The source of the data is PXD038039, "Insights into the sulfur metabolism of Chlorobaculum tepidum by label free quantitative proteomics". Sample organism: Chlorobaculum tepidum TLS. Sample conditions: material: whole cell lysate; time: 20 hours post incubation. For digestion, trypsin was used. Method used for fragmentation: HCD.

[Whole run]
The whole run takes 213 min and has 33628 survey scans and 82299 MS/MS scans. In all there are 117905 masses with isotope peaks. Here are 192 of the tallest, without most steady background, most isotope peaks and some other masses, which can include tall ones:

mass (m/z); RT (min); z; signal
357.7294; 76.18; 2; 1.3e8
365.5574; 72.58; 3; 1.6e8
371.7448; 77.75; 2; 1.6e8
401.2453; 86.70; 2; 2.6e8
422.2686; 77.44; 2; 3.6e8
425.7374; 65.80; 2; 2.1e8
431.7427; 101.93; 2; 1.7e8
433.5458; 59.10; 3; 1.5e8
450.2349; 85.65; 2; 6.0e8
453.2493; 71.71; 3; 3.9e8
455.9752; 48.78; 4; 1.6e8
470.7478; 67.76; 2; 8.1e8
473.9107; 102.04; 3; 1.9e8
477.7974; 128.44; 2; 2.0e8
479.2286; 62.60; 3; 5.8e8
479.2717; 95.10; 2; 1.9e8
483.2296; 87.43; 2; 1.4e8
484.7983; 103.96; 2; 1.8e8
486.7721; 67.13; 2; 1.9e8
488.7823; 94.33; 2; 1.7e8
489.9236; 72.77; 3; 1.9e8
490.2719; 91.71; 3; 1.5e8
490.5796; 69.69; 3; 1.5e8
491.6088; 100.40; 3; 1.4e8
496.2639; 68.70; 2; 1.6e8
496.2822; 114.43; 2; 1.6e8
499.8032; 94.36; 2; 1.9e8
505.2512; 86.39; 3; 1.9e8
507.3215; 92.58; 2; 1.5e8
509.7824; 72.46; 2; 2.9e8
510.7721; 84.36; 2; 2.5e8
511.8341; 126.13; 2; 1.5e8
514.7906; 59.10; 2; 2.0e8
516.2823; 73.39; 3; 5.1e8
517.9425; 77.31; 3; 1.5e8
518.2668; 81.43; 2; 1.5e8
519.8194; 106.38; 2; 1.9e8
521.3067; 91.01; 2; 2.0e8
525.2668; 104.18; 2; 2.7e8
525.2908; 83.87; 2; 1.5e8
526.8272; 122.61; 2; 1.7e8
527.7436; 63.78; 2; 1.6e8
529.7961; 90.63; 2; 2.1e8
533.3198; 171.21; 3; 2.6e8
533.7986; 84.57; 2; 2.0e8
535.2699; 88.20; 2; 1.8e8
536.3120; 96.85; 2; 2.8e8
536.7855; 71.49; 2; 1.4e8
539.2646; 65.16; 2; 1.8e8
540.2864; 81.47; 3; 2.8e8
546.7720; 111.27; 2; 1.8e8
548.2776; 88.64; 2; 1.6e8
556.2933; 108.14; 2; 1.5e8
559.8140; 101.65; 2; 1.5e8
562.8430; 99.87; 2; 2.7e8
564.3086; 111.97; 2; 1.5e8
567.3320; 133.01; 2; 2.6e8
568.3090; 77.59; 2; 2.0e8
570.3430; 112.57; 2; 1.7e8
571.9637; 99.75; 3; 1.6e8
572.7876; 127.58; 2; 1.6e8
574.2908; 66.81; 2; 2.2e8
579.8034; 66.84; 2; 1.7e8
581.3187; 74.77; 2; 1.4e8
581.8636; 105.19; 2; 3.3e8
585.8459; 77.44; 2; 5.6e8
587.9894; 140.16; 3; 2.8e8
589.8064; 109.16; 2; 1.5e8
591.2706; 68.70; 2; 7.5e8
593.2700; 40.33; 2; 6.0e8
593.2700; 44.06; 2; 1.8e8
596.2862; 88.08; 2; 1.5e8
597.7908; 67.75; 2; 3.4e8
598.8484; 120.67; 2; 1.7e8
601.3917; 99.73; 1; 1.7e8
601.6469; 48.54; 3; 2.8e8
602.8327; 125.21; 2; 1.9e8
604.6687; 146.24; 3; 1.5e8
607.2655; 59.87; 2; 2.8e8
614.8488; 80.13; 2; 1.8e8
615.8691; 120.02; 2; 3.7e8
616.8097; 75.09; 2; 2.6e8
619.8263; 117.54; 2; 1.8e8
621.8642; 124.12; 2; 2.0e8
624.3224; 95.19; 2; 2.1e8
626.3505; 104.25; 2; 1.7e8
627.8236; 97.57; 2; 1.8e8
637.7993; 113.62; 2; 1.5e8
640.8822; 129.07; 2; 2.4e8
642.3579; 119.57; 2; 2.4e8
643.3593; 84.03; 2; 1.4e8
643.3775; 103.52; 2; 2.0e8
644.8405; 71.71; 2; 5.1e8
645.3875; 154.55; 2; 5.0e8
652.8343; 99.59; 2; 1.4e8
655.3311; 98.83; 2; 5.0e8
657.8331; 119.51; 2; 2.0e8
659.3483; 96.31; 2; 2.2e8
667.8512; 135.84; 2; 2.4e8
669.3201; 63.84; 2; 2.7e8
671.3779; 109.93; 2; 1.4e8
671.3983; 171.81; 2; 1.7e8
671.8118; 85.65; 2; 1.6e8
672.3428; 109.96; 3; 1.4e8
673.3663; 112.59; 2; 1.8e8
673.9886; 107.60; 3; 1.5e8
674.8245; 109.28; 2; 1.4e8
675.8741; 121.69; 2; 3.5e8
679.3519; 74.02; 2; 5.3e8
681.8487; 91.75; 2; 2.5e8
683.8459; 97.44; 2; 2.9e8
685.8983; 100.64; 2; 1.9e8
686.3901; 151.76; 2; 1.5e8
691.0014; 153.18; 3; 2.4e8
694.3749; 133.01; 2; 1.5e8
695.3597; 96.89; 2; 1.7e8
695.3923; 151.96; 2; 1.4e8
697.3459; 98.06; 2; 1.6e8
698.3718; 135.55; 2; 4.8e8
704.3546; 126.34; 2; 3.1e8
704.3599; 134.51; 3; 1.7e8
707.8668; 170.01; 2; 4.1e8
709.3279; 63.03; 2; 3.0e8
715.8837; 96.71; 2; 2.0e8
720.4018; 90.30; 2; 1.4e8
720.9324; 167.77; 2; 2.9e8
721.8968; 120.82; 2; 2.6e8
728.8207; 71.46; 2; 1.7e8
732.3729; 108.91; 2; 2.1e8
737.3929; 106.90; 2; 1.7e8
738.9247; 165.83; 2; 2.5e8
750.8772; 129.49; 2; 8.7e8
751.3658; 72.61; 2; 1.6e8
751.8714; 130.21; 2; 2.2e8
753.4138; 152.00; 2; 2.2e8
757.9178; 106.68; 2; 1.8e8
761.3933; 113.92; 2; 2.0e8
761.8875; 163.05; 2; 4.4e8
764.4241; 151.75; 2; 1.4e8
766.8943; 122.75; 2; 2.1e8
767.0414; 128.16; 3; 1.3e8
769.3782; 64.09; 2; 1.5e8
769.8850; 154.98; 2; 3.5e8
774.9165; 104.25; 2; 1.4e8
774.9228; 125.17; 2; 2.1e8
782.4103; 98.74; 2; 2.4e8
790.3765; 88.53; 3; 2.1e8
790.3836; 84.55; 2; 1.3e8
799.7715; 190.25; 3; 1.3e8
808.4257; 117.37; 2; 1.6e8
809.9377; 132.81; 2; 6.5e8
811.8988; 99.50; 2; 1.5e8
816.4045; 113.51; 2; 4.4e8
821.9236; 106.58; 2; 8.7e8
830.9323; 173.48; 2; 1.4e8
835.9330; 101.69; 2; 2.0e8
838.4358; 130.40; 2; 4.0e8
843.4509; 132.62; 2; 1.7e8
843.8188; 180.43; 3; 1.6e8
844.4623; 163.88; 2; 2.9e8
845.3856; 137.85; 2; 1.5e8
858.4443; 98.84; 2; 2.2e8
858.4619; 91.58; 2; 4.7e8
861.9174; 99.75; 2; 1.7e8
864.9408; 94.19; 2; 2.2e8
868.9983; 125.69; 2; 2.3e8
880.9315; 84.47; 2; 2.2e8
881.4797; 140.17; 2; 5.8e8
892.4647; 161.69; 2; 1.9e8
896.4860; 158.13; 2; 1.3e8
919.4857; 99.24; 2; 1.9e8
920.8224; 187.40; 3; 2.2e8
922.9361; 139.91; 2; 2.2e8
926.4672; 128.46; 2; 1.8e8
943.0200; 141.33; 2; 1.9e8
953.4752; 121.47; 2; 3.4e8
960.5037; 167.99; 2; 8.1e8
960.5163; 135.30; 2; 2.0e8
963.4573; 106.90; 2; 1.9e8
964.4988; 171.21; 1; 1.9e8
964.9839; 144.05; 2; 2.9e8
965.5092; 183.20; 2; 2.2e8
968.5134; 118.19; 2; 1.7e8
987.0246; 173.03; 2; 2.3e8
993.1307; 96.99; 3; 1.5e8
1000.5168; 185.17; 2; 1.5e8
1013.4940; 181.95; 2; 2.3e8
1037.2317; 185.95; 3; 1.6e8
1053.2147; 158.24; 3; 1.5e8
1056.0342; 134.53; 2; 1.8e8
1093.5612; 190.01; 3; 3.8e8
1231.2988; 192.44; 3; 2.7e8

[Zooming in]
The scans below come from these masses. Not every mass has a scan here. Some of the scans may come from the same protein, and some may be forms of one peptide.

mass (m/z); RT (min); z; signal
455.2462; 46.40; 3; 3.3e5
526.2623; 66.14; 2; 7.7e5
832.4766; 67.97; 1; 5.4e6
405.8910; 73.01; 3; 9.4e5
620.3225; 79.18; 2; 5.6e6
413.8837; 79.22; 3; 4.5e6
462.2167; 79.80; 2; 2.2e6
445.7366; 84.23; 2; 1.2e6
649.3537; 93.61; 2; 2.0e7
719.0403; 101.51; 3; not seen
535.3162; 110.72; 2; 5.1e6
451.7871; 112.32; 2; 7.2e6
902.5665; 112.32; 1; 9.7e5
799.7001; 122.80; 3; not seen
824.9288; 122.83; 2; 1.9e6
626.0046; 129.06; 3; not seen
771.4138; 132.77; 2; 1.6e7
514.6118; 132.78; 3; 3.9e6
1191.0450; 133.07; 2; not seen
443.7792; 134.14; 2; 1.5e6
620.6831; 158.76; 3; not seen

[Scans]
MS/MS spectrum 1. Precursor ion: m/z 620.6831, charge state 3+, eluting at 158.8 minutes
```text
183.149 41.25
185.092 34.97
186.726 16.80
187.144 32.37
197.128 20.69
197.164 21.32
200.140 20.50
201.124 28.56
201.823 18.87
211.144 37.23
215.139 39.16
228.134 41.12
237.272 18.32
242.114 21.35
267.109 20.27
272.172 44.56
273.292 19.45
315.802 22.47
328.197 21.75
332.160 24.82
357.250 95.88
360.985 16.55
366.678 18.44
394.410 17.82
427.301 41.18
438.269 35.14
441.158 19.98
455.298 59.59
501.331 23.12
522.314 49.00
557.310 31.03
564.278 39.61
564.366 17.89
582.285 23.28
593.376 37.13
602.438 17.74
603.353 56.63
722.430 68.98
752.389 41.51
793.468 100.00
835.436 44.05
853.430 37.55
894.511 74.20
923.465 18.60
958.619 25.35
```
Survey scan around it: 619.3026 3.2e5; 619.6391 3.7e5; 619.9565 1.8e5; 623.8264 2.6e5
Fragment annotation:
b2: 267.11
y2: 272.17
y4: 522.31
b5-18: 564.28
b5: 582.29
y6: 722.43
b7: 752.39
y7: 793.47
b8-18: 835.44
b8: 853.43
y8: 894.51
Candidate: HETITIGTLTASLIHPR (confident)
Source protein: UPF0758 protein CT0611 (CT0611, Q8KES1)

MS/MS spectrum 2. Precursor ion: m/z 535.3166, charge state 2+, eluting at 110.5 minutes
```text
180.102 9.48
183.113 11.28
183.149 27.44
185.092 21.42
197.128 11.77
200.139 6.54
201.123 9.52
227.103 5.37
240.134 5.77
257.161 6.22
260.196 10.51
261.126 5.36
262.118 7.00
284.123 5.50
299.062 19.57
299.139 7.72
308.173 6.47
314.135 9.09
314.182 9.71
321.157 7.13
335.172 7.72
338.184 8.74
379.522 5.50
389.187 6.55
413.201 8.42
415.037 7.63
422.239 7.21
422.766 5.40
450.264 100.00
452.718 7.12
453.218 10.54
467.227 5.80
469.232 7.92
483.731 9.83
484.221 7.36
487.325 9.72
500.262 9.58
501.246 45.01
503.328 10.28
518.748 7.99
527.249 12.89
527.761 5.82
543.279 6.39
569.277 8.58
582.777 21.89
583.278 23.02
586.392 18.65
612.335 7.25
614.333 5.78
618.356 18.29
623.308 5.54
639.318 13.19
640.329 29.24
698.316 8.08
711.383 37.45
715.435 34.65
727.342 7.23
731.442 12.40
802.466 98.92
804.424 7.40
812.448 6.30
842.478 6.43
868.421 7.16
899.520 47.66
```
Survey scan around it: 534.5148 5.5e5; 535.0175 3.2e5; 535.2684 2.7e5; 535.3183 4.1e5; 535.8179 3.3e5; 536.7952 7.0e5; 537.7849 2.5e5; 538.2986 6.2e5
Fragment annotation:
y2: 260.20
int(PSE): 314.14
int(PSEV): 413.20
y8^2+: 450.26
y4: 487.33
int(PSEVN): 527.25
y5: 586.39
int(PSEVNL): 640.33
y6: 715.44
y7: 802.47
y8: 899.52
Candidate: GIPSEVNLLK (confident)
Source protein: P-II family protein (CT0985, Q8KDR0)

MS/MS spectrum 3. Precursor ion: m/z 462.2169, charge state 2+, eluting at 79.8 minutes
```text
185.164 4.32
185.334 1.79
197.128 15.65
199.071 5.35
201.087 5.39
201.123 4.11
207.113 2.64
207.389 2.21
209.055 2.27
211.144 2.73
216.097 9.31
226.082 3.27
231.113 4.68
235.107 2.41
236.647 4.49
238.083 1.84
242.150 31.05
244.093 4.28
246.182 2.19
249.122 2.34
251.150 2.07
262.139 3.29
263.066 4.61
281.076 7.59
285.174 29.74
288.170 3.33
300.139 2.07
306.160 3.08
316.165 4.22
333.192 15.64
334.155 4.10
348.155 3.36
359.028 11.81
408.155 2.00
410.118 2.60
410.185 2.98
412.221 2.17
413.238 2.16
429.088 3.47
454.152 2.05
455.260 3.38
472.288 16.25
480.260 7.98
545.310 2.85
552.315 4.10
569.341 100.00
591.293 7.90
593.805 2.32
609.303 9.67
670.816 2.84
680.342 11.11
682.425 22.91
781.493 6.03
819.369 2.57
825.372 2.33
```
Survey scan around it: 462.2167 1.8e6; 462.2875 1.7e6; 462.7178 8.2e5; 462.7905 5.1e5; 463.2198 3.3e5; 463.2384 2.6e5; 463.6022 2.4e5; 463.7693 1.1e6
Fragment annotation:
a2: 216.10
b2-18: 226.08
b2: 244.09
y2-17: 316.17
y2: 333.19
y3: 480.26
y4-18: 591.29
y4: 609.30
y5: 680.34
Candidate: NEAEFWK (confident)
Source protein: Lipoprotein (CT1178, Q8KD76)
Probably mixed in: AAVLPPTVR/2 at m/z 462.29, with b3 242.15, y4 472.29, y5 569.34, y6 682.43, y7 781.49

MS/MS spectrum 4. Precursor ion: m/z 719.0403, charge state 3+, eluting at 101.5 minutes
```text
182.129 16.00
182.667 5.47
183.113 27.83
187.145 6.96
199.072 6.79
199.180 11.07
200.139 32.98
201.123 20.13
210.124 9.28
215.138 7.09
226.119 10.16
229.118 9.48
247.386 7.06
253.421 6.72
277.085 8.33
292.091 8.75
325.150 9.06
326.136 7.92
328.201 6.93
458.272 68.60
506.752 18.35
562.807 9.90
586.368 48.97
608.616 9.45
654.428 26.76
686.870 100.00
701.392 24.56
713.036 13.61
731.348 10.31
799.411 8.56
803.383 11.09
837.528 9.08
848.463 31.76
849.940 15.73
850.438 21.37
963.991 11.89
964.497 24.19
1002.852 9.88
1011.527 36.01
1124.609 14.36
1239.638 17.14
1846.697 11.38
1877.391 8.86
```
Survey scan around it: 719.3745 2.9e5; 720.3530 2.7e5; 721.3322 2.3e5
Fragment annotation:
int(IT-28): 187.15
a2: 200.14
int(DI-28): 201.12
b2-18: 210.12
int(IT): 215.14
int(DI): 229.12
b3-18: 325.15
b3-17: 326.14
y4: 458.27
b9-18^2+: 506.75
y9^2+: 562.81
y5: 586.37
y6: 701.39
precursor-17^3+: 713.04
y13^2+: 799.41
y7: 848.46
y14^2+: 849.94
y14^2+ 13C: 850.44
y16^2+: 963.99
y16^2+ 13C: 964.50
y8: 1011.53
y9: 1124.61
y10: 1239.64
Candidate: QVDITETKDIYFDKPVSR at M+1 (confident)
Source protein: Lipoprotein (CT1178, Q8KD76)

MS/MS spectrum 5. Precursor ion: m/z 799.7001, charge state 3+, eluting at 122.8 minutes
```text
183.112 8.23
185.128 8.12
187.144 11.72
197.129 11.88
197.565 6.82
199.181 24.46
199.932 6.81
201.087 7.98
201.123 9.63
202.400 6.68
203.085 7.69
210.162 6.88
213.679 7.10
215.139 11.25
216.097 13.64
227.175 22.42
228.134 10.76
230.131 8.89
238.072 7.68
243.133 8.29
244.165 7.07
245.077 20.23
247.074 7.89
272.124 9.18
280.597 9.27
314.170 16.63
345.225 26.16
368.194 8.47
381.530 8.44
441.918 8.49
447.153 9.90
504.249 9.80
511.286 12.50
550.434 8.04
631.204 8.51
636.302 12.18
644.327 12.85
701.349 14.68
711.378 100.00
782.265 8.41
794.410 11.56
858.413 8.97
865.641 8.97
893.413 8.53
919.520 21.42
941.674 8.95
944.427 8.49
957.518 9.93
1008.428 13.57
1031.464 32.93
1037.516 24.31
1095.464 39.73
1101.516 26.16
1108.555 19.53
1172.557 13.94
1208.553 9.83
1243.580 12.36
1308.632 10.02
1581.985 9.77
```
Fragment annotation:
a2: 187.14
b2-18: 197.13
b2: 215.14
y4-17: 504.25
b5-18: 511.29
y5: 636.30
b6: 644.33
y6-64: 701.35
y7: 893.41
y8-64: 944.43
y8: 1008.43
y9-64: 1031.46
y9: 1095.46
y10: 1208.55
Candidate: LTNTVDVMDEAISDQEDQM[+15.9949]VK (fairly confident)
Source protein: Lipoprotein (CT1178, Q8KD76)
Probably mixed in: LLEAAGWM[+15.9949]PGPDGIR/2 at m/z 799.90, with b2 227.18, y3 345.23, y7 711.38, y8 858.41, y10 1101.52, y11 1172.56

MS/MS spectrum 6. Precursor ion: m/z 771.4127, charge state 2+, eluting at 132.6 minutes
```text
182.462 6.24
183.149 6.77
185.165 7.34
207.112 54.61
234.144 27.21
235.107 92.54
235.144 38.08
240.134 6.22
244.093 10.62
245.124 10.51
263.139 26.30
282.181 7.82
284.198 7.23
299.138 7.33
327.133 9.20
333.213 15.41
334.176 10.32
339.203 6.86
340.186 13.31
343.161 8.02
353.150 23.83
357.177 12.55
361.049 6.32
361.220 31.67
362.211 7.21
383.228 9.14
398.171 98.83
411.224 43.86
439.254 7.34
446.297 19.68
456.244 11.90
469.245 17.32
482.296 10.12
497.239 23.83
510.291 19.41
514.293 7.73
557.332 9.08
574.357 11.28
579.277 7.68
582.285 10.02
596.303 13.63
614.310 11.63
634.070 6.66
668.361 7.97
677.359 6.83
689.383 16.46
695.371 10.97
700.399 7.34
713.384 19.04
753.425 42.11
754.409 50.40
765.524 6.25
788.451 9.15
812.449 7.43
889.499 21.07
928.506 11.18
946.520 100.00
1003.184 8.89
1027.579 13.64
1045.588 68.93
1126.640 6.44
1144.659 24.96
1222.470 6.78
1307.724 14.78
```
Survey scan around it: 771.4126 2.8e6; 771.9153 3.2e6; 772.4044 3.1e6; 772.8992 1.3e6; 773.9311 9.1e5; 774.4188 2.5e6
Fragment annotation:
a2: 207.11
y2: 234.14
b2: 235.11
int(YV-28): 235.14
int(DQ): 244.09
int(YV): 263.14
int(YY-28): 299.14
int(YY): 327.13
y3: 333.21
int(VDQ): 343.16
int(DQL): 357.18
b3: 398.17
y4: 446.30
int(VDQL): 456.24
a4: 469.25
b4: 497.24
y10-18^2+: 514.29
y5-17: 557.33
y5: 574.36
b5: 596.30
y6: 689.38
y7: 788.45
y8: 889.50
y9-18: 928.51
y9: 946.52
y10-18: 1027.58
y10: 1045.59
y11-18: 1126.64
y11: 1144.66
y12: 1307.72
Candidate: AYYVVGTVDQLVSK (confident)
Source protein: Lipoprotein (CT1178, Q8KD76)

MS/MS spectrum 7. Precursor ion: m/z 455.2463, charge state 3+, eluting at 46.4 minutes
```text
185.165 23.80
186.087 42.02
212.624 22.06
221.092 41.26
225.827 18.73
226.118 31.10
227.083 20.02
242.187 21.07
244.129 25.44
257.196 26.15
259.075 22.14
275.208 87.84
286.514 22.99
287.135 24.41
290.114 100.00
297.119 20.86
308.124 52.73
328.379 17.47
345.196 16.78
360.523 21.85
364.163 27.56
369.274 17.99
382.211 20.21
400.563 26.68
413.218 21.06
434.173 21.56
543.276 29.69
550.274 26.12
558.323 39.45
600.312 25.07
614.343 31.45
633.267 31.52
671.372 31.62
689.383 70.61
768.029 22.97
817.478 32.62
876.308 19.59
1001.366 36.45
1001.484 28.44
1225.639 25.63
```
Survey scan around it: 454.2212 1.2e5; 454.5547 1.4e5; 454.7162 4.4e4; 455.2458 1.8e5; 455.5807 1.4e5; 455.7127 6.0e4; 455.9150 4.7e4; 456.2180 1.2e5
Fragment annotation:
a2: 221.09
y2-18: 257.20
y2: 275.21
int(TGQ): 287.14
y6^2+: 345.20
b4: 434.17
y10^2+: 558.32
b11-18^2+: 600.31
y6-18: 671.37
y6: 689.38
y7: 817.48
Candidate: M[+15.9949]TGQLKGELDKK (fairly confident)
Source protein: Lipoprotein (CT1178, Q8KD76)

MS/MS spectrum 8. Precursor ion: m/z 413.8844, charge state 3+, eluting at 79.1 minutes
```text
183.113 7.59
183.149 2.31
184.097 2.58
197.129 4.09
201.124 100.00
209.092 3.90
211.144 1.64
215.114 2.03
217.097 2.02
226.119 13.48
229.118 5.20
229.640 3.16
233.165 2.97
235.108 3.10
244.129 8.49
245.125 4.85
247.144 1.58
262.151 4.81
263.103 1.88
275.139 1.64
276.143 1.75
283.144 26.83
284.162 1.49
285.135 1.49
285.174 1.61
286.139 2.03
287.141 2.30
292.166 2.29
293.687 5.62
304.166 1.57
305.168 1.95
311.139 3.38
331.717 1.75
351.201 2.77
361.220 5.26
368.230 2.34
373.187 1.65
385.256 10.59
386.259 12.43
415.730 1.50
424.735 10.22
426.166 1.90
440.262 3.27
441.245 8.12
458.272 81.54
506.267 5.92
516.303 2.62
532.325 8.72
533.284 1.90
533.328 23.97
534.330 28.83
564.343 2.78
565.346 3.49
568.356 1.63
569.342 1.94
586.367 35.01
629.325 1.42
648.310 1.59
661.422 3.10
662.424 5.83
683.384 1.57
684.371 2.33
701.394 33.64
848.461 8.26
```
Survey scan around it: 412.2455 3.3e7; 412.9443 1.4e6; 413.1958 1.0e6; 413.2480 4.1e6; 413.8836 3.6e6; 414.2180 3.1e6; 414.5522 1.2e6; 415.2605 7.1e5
Fragment annotation:
int(PV): 197.13
a2: 201.12
b2: 229.12
y4^2+: 229.64
int(FD-28): 235.11
int(DK): 244.13
y2-17: 245.13
y2: 262.15
int(FD): 263.10
int(YF-28): 283.14
int(PVS): 284.16
y5-17^2+: 285.17
y5^2+: 293.69
int(YF): 311.14
y6^2+: 351.20
y3: 361.22
y7-18^2+: 415.73
y7^2+: 424.74
int(YFD): 426.17
y4-18: 440.26
y4-17: 441.25
y4: 458.27
y8^2+: 506.27
y5-18: 568.36
y5-17: 569.34
y5: 586.37
y6-18: 683.38
y6-17: 684.37
y6: 701.39
y7: 848.46
Candidate: DIYFDKPVSR (confident)
Source protein: Lipoprotein (CT1178, Q8KD76)

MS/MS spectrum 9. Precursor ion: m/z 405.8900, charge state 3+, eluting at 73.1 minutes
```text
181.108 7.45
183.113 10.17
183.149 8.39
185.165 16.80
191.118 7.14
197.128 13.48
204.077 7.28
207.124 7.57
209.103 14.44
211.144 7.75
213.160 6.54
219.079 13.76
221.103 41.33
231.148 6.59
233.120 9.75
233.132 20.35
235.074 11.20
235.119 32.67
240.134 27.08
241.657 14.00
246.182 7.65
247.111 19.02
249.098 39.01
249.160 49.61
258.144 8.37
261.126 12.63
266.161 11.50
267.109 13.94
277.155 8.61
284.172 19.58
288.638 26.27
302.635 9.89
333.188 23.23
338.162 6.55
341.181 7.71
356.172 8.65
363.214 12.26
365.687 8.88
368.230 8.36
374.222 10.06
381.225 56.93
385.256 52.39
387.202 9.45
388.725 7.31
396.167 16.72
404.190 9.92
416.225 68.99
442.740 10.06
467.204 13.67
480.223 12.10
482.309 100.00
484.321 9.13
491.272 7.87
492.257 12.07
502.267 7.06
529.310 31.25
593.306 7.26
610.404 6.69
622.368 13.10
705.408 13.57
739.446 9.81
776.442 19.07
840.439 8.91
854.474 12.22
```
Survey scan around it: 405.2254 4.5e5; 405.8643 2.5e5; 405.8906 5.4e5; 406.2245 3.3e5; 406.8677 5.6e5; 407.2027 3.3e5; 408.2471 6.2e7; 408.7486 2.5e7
Fragment annotation:
y3^2+: 191.12
a2: 249.16
y2-18: 266.16
b2: 277.16
y2: 284.17
y3-18: 363.21
y3: 381.23
y4-18: 491.27
y4-17: 492.26
y5: 622.37
y6-64: 705.41
y7-64: 776.44
y7: 840.44
Candidate: YIVAM[+15.9949]IQPHK (confident)
Source protein: P-II family protein (CT0985, Q8KDR0)
Probably mixed in: VM[+15.9949]LDEKPPIR/3 at m/z 405.22, with b2 247.11, y3 385.26, y4 482.31, y5 610.40, y6 739.45, y7 854.47

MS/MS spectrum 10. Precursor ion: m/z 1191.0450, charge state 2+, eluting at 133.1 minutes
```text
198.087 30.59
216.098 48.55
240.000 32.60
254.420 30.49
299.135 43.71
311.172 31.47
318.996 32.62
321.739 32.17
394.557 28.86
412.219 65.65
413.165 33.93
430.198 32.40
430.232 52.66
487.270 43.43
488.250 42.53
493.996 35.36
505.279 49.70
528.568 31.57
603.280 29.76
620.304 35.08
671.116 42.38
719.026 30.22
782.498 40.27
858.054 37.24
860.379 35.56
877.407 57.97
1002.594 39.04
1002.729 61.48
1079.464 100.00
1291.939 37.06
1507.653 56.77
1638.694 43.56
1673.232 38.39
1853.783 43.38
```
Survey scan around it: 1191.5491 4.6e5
Relative to scan 5, the neutral mass is about 16.00 Da lighter. Shifted by that mass: that scan's y5 to 620.30, y7 to 877.41, y9 to 1079.46.
Fragment annotation:
int(TN-18): 198.09
int(TN): 216.10
b3-18: 311.17
b4-18: 412.22
b4: 430.23
y4-18: 487.27
y4-17: 488.25
y4: 505.28
y5-17: 603.28
y5: 620.30
y7-17: 860.38
y7: 877.41
y9: 1079.46
y13: 1507.65
y14: 1638.69
Candidate: LTNTVDVMDEAISDQEDQMVK (fairly confident)
Source protein: Lipoprotein (CT1178, Q8KD76)

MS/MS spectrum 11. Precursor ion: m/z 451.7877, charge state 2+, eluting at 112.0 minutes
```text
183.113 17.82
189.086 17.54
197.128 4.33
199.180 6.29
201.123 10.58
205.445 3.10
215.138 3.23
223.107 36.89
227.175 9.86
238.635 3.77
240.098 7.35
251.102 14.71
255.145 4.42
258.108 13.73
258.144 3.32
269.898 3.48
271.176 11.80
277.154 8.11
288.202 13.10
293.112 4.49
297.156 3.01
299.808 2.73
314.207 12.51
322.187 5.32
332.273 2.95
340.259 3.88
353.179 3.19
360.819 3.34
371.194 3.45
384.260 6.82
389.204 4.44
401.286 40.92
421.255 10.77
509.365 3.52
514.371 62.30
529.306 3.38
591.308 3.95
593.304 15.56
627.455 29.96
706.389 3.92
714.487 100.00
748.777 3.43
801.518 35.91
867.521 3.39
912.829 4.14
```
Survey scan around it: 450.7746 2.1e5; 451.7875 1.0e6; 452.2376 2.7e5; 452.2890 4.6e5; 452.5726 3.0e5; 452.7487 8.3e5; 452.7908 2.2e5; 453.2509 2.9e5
Fragment annotation:
int(SL-18): 183.11
b2: 189.09
int(LL-28): 199.18
int(SL): 201.12
int(LL): 227.18
b3-18: 258.11
y2-17: 271.18
y2: 288.20
int(SLL): 314.21
int(LLL): 340.26
b4-18: 371.19
y3-17: 384.26
b4: 389.20
y3: 401.29
y4: 514.37
y5: 627.46
y6: 714.49
y7: 801.52
Candidate: TSSLLLIR (confident)
Source protein: Lipoprotein (CT1178, Q8KD76)

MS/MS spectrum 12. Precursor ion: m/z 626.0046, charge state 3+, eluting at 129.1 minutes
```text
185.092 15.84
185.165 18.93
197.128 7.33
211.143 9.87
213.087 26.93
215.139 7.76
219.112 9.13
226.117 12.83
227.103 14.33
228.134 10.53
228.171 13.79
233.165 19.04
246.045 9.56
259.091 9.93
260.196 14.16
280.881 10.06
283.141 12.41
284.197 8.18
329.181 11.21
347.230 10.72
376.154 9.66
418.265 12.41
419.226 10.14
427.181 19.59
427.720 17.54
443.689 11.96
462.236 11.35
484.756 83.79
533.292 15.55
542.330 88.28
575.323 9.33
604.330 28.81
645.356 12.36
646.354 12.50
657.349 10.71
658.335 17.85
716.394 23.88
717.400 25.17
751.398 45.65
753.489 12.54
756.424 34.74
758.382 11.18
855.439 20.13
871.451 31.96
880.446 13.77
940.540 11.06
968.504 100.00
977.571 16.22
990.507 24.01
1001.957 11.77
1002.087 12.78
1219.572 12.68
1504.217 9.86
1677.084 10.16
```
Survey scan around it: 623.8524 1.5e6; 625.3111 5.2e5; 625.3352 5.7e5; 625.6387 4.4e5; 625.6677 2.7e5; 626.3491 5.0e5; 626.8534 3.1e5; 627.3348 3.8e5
Fragment annotation:
b2-17: 211.14
b2: 228.17
y3: 347.23
y4: 418.27
y5: 533.29
y6: 604.33
y7: 751.40
b7: 753.49
y8: 880.45
Candidate: VKLEIAVNEEFADATVK (confident)
Source protein: P-II family protein (CT0985, Q8KDR0)

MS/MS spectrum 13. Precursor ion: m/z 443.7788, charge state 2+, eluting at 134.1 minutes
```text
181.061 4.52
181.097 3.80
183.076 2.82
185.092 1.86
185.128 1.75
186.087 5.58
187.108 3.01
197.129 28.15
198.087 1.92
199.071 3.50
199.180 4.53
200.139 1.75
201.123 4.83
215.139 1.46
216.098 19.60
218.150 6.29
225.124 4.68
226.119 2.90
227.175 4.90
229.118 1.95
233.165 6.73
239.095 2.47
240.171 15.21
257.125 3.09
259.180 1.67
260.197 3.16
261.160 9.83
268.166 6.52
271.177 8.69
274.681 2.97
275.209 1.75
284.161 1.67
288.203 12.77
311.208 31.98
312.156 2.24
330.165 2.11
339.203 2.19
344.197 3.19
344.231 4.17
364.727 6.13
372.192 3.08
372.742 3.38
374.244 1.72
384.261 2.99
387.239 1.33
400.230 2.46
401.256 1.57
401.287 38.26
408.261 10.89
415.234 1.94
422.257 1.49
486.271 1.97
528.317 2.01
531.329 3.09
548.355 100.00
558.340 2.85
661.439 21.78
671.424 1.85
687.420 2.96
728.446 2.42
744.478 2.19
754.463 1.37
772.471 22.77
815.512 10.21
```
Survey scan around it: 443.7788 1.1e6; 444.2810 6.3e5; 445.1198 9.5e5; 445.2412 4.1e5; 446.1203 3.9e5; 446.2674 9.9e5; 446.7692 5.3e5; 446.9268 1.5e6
Fragment annotation: no assignments
Candidate: not identified

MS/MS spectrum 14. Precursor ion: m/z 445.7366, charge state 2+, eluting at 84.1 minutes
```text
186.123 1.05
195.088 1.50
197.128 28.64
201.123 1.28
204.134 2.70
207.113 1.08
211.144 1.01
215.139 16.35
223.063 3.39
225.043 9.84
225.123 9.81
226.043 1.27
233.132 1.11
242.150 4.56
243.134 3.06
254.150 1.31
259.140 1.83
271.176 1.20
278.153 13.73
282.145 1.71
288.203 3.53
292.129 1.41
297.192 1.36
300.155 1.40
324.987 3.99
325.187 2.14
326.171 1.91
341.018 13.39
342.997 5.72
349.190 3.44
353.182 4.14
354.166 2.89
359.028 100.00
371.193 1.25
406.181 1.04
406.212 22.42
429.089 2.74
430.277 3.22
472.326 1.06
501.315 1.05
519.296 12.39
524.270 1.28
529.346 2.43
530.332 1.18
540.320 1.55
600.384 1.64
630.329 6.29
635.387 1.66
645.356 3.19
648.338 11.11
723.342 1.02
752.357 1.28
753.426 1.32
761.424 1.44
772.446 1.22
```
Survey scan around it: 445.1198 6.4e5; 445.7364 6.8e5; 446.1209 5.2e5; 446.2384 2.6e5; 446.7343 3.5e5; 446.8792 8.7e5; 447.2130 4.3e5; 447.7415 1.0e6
Fragment annotation:
a2: 215.14
b2-18: 225.12
int(LGA): 242.15
b2: 243.13
y2: 278.15
int(ELG-18): 282.15
int(ELG): 300.16
y3: 349.19
b3-18: 354.17
int(ELGA): 371.19
y4: 406.21
y5: 519.30
b5-18: 524.27
y6-18: 630.33
y6: 648.34
y7: 761.42
Candidate: ELELGAMK (confident)
Source protein: Lipoprotein (CT1178, Q8KD76)

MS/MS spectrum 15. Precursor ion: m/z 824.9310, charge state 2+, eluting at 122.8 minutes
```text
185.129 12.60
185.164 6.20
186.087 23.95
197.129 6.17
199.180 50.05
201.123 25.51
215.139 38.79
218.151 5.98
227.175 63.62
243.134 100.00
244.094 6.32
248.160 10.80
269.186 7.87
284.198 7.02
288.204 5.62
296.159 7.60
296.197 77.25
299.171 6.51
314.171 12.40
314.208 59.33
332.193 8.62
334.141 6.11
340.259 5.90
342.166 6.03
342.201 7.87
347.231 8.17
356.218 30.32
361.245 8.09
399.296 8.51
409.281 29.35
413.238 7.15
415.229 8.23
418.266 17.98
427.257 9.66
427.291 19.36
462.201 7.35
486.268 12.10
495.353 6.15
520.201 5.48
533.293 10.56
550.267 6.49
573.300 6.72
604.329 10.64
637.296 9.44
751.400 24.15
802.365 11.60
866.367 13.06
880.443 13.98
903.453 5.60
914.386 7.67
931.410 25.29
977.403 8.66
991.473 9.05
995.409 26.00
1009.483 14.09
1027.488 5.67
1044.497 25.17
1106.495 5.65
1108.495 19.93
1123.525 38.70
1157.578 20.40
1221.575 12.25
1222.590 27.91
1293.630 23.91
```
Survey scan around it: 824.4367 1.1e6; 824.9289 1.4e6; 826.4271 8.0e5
Relative to scan 12, this peptide measures about 227.14 Da lighter. The peaks in common include scan 12's y3, y4, y5, y6, y7 and y8.
Fragment annotation:
a2: 215.14
b2: 243.13
int(IAV): 284.20
int(EIA-18): 296.16
int(EIA): 314.17
int(FAD): 334.14
y3: 347.23
b3: 356.22
int(EIAV): 413.24
y4: 418.27
b4: 427.26
int(NEEF): 520.20
y5: 533.29
y6: 604.33
y7: 751.40
y8: 880.44
y9-18: 991.47
y9: 1009.48
y10-17: 1106.50
y10: 1123.53
y11: 1222.59
y12: 1293.63
Candidate: LEIAVNEEFADATVK (fairly confident)
Source protein: P-II family protein (CT0985, Q8KDR0)
Probably mixed in: ILSILIENDSAM[+15.9949]NAK/2 at m/z 824.43, with y2 218.15, b2 227.18, b3 314.21, y3 332.19, b4 427.29, y5 550.27, y6 637.30, y8 866.37, y9 995.41, y10 1108.50, y11 1221.58

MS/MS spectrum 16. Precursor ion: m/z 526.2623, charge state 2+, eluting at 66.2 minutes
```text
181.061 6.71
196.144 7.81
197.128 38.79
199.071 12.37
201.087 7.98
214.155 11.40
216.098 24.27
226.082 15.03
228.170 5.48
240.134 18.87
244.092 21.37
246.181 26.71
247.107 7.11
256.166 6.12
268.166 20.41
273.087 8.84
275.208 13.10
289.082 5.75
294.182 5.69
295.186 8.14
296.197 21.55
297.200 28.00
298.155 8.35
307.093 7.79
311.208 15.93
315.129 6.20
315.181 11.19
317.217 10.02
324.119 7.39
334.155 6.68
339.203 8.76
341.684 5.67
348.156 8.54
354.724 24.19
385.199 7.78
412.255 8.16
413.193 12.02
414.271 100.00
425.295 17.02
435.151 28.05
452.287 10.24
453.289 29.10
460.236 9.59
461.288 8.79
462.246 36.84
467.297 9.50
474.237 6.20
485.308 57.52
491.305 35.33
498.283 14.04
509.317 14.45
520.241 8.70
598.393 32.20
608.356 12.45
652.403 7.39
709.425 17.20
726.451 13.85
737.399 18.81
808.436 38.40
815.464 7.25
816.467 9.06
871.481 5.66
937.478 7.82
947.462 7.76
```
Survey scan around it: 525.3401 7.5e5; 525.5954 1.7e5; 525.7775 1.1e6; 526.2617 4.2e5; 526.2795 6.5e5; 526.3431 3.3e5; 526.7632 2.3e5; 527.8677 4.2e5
Against scan 3, the neutral mass is about 128.09 Da heavier. The peaks in common include scan 3's b2. Moved by the same mass: that scan's y2 to 461.29 (y3 here), y3 to 608.36 (y4 here), y4 to 737.40 (y5 here), y5 to 808.44 (y6 here).
Fragment annotation:
a2: 216.10
b2-18: 226.08
b2: 244.09
y2: 275.21
b3: 315.13
y7-18^2+: 460.24
y3: 461.29
y4: 608.36
y5: 737.40
y6: 808.44
y7: 937.48
Candidate: NEAEFWKK (confident)
Source protein: Lipoprotein (CT1178, Q8KD76)

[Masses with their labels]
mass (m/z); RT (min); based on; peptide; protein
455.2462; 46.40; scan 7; M[+15.9949]TGQLKGELDKK; Lipoprotein (Q8KD76)
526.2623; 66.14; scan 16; NEAEFWKK; Lipoprotein (Q8KD76)
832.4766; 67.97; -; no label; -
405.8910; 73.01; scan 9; YIVAM[+15.9949]IQPHK; P-II family protein (Q8KDR0)
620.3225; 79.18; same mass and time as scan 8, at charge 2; DIYFDKPVSR; Lipoprotein (Q8KD76)
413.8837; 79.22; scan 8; DIYFDKPVSR; Lipoprotein (Q8KD76)
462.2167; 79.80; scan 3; NEAEFWK; Lipoprotein (Q8KD76)
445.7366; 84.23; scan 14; ELELGAMK; Lipoprotein (Q8KD76)
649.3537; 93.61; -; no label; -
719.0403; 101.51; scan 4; QVDITETKDIYFDKPVSR at M+1; Lipoprotein (Q8KD76)
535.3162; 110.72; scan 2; GIPSEVNLLK; P-II family protein (Q8KDR0)
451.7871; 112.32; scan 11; TSSLLLIR; Lipoprotein (Q8KD76)
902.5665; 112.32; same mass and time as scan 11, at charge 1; TSSLLLIR; Lipoprotein (Q8KD76)
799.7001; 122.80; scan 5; LTNTVDVMDEAISDQEDQM[+15.9949]VK; Lipoprotein (Q8KD76)
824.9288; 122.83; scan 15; LEIAVNEEFADATVK; P-II family protein (Q8KDR0)
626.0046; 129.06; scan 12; VKLEIAVNEEFADATVK; P-II family protein (Q8KDR0)
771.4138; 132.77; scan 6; AYYVVGTVDQLVSK; Lipoprotein (Q8KD76)
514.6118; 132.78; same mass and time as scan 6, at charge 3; AYYVVGTVDQLVSK; Lipoprotein (Q8KD76)
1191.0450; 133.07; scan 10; LTNTVDVMDEAISDQEDQMVK; Lipoprotein (Q8KD76)
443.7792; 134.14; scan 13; no label; -
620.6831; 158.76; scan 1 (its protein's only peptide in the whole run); HETITIGTLTASLIHPR; CT0611 (rests on one peptide)

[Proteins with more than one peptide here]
- Scans 2, 9, 12 and 15: 4 peptides of P-II family protein (CT0985, Q8KDR0). These scans cover residues 3-12, 48-57 and 59-75 of its 113 residues.
- Scans 3, 4, 5, 6, 7, 8, 10, 11, 14 and 16: 9 peptides of Lipoprotein (CT1178, Q8KD76). These scans cover residues 125-144, 157-191, 221-238 and 257-272 of its 281 residues.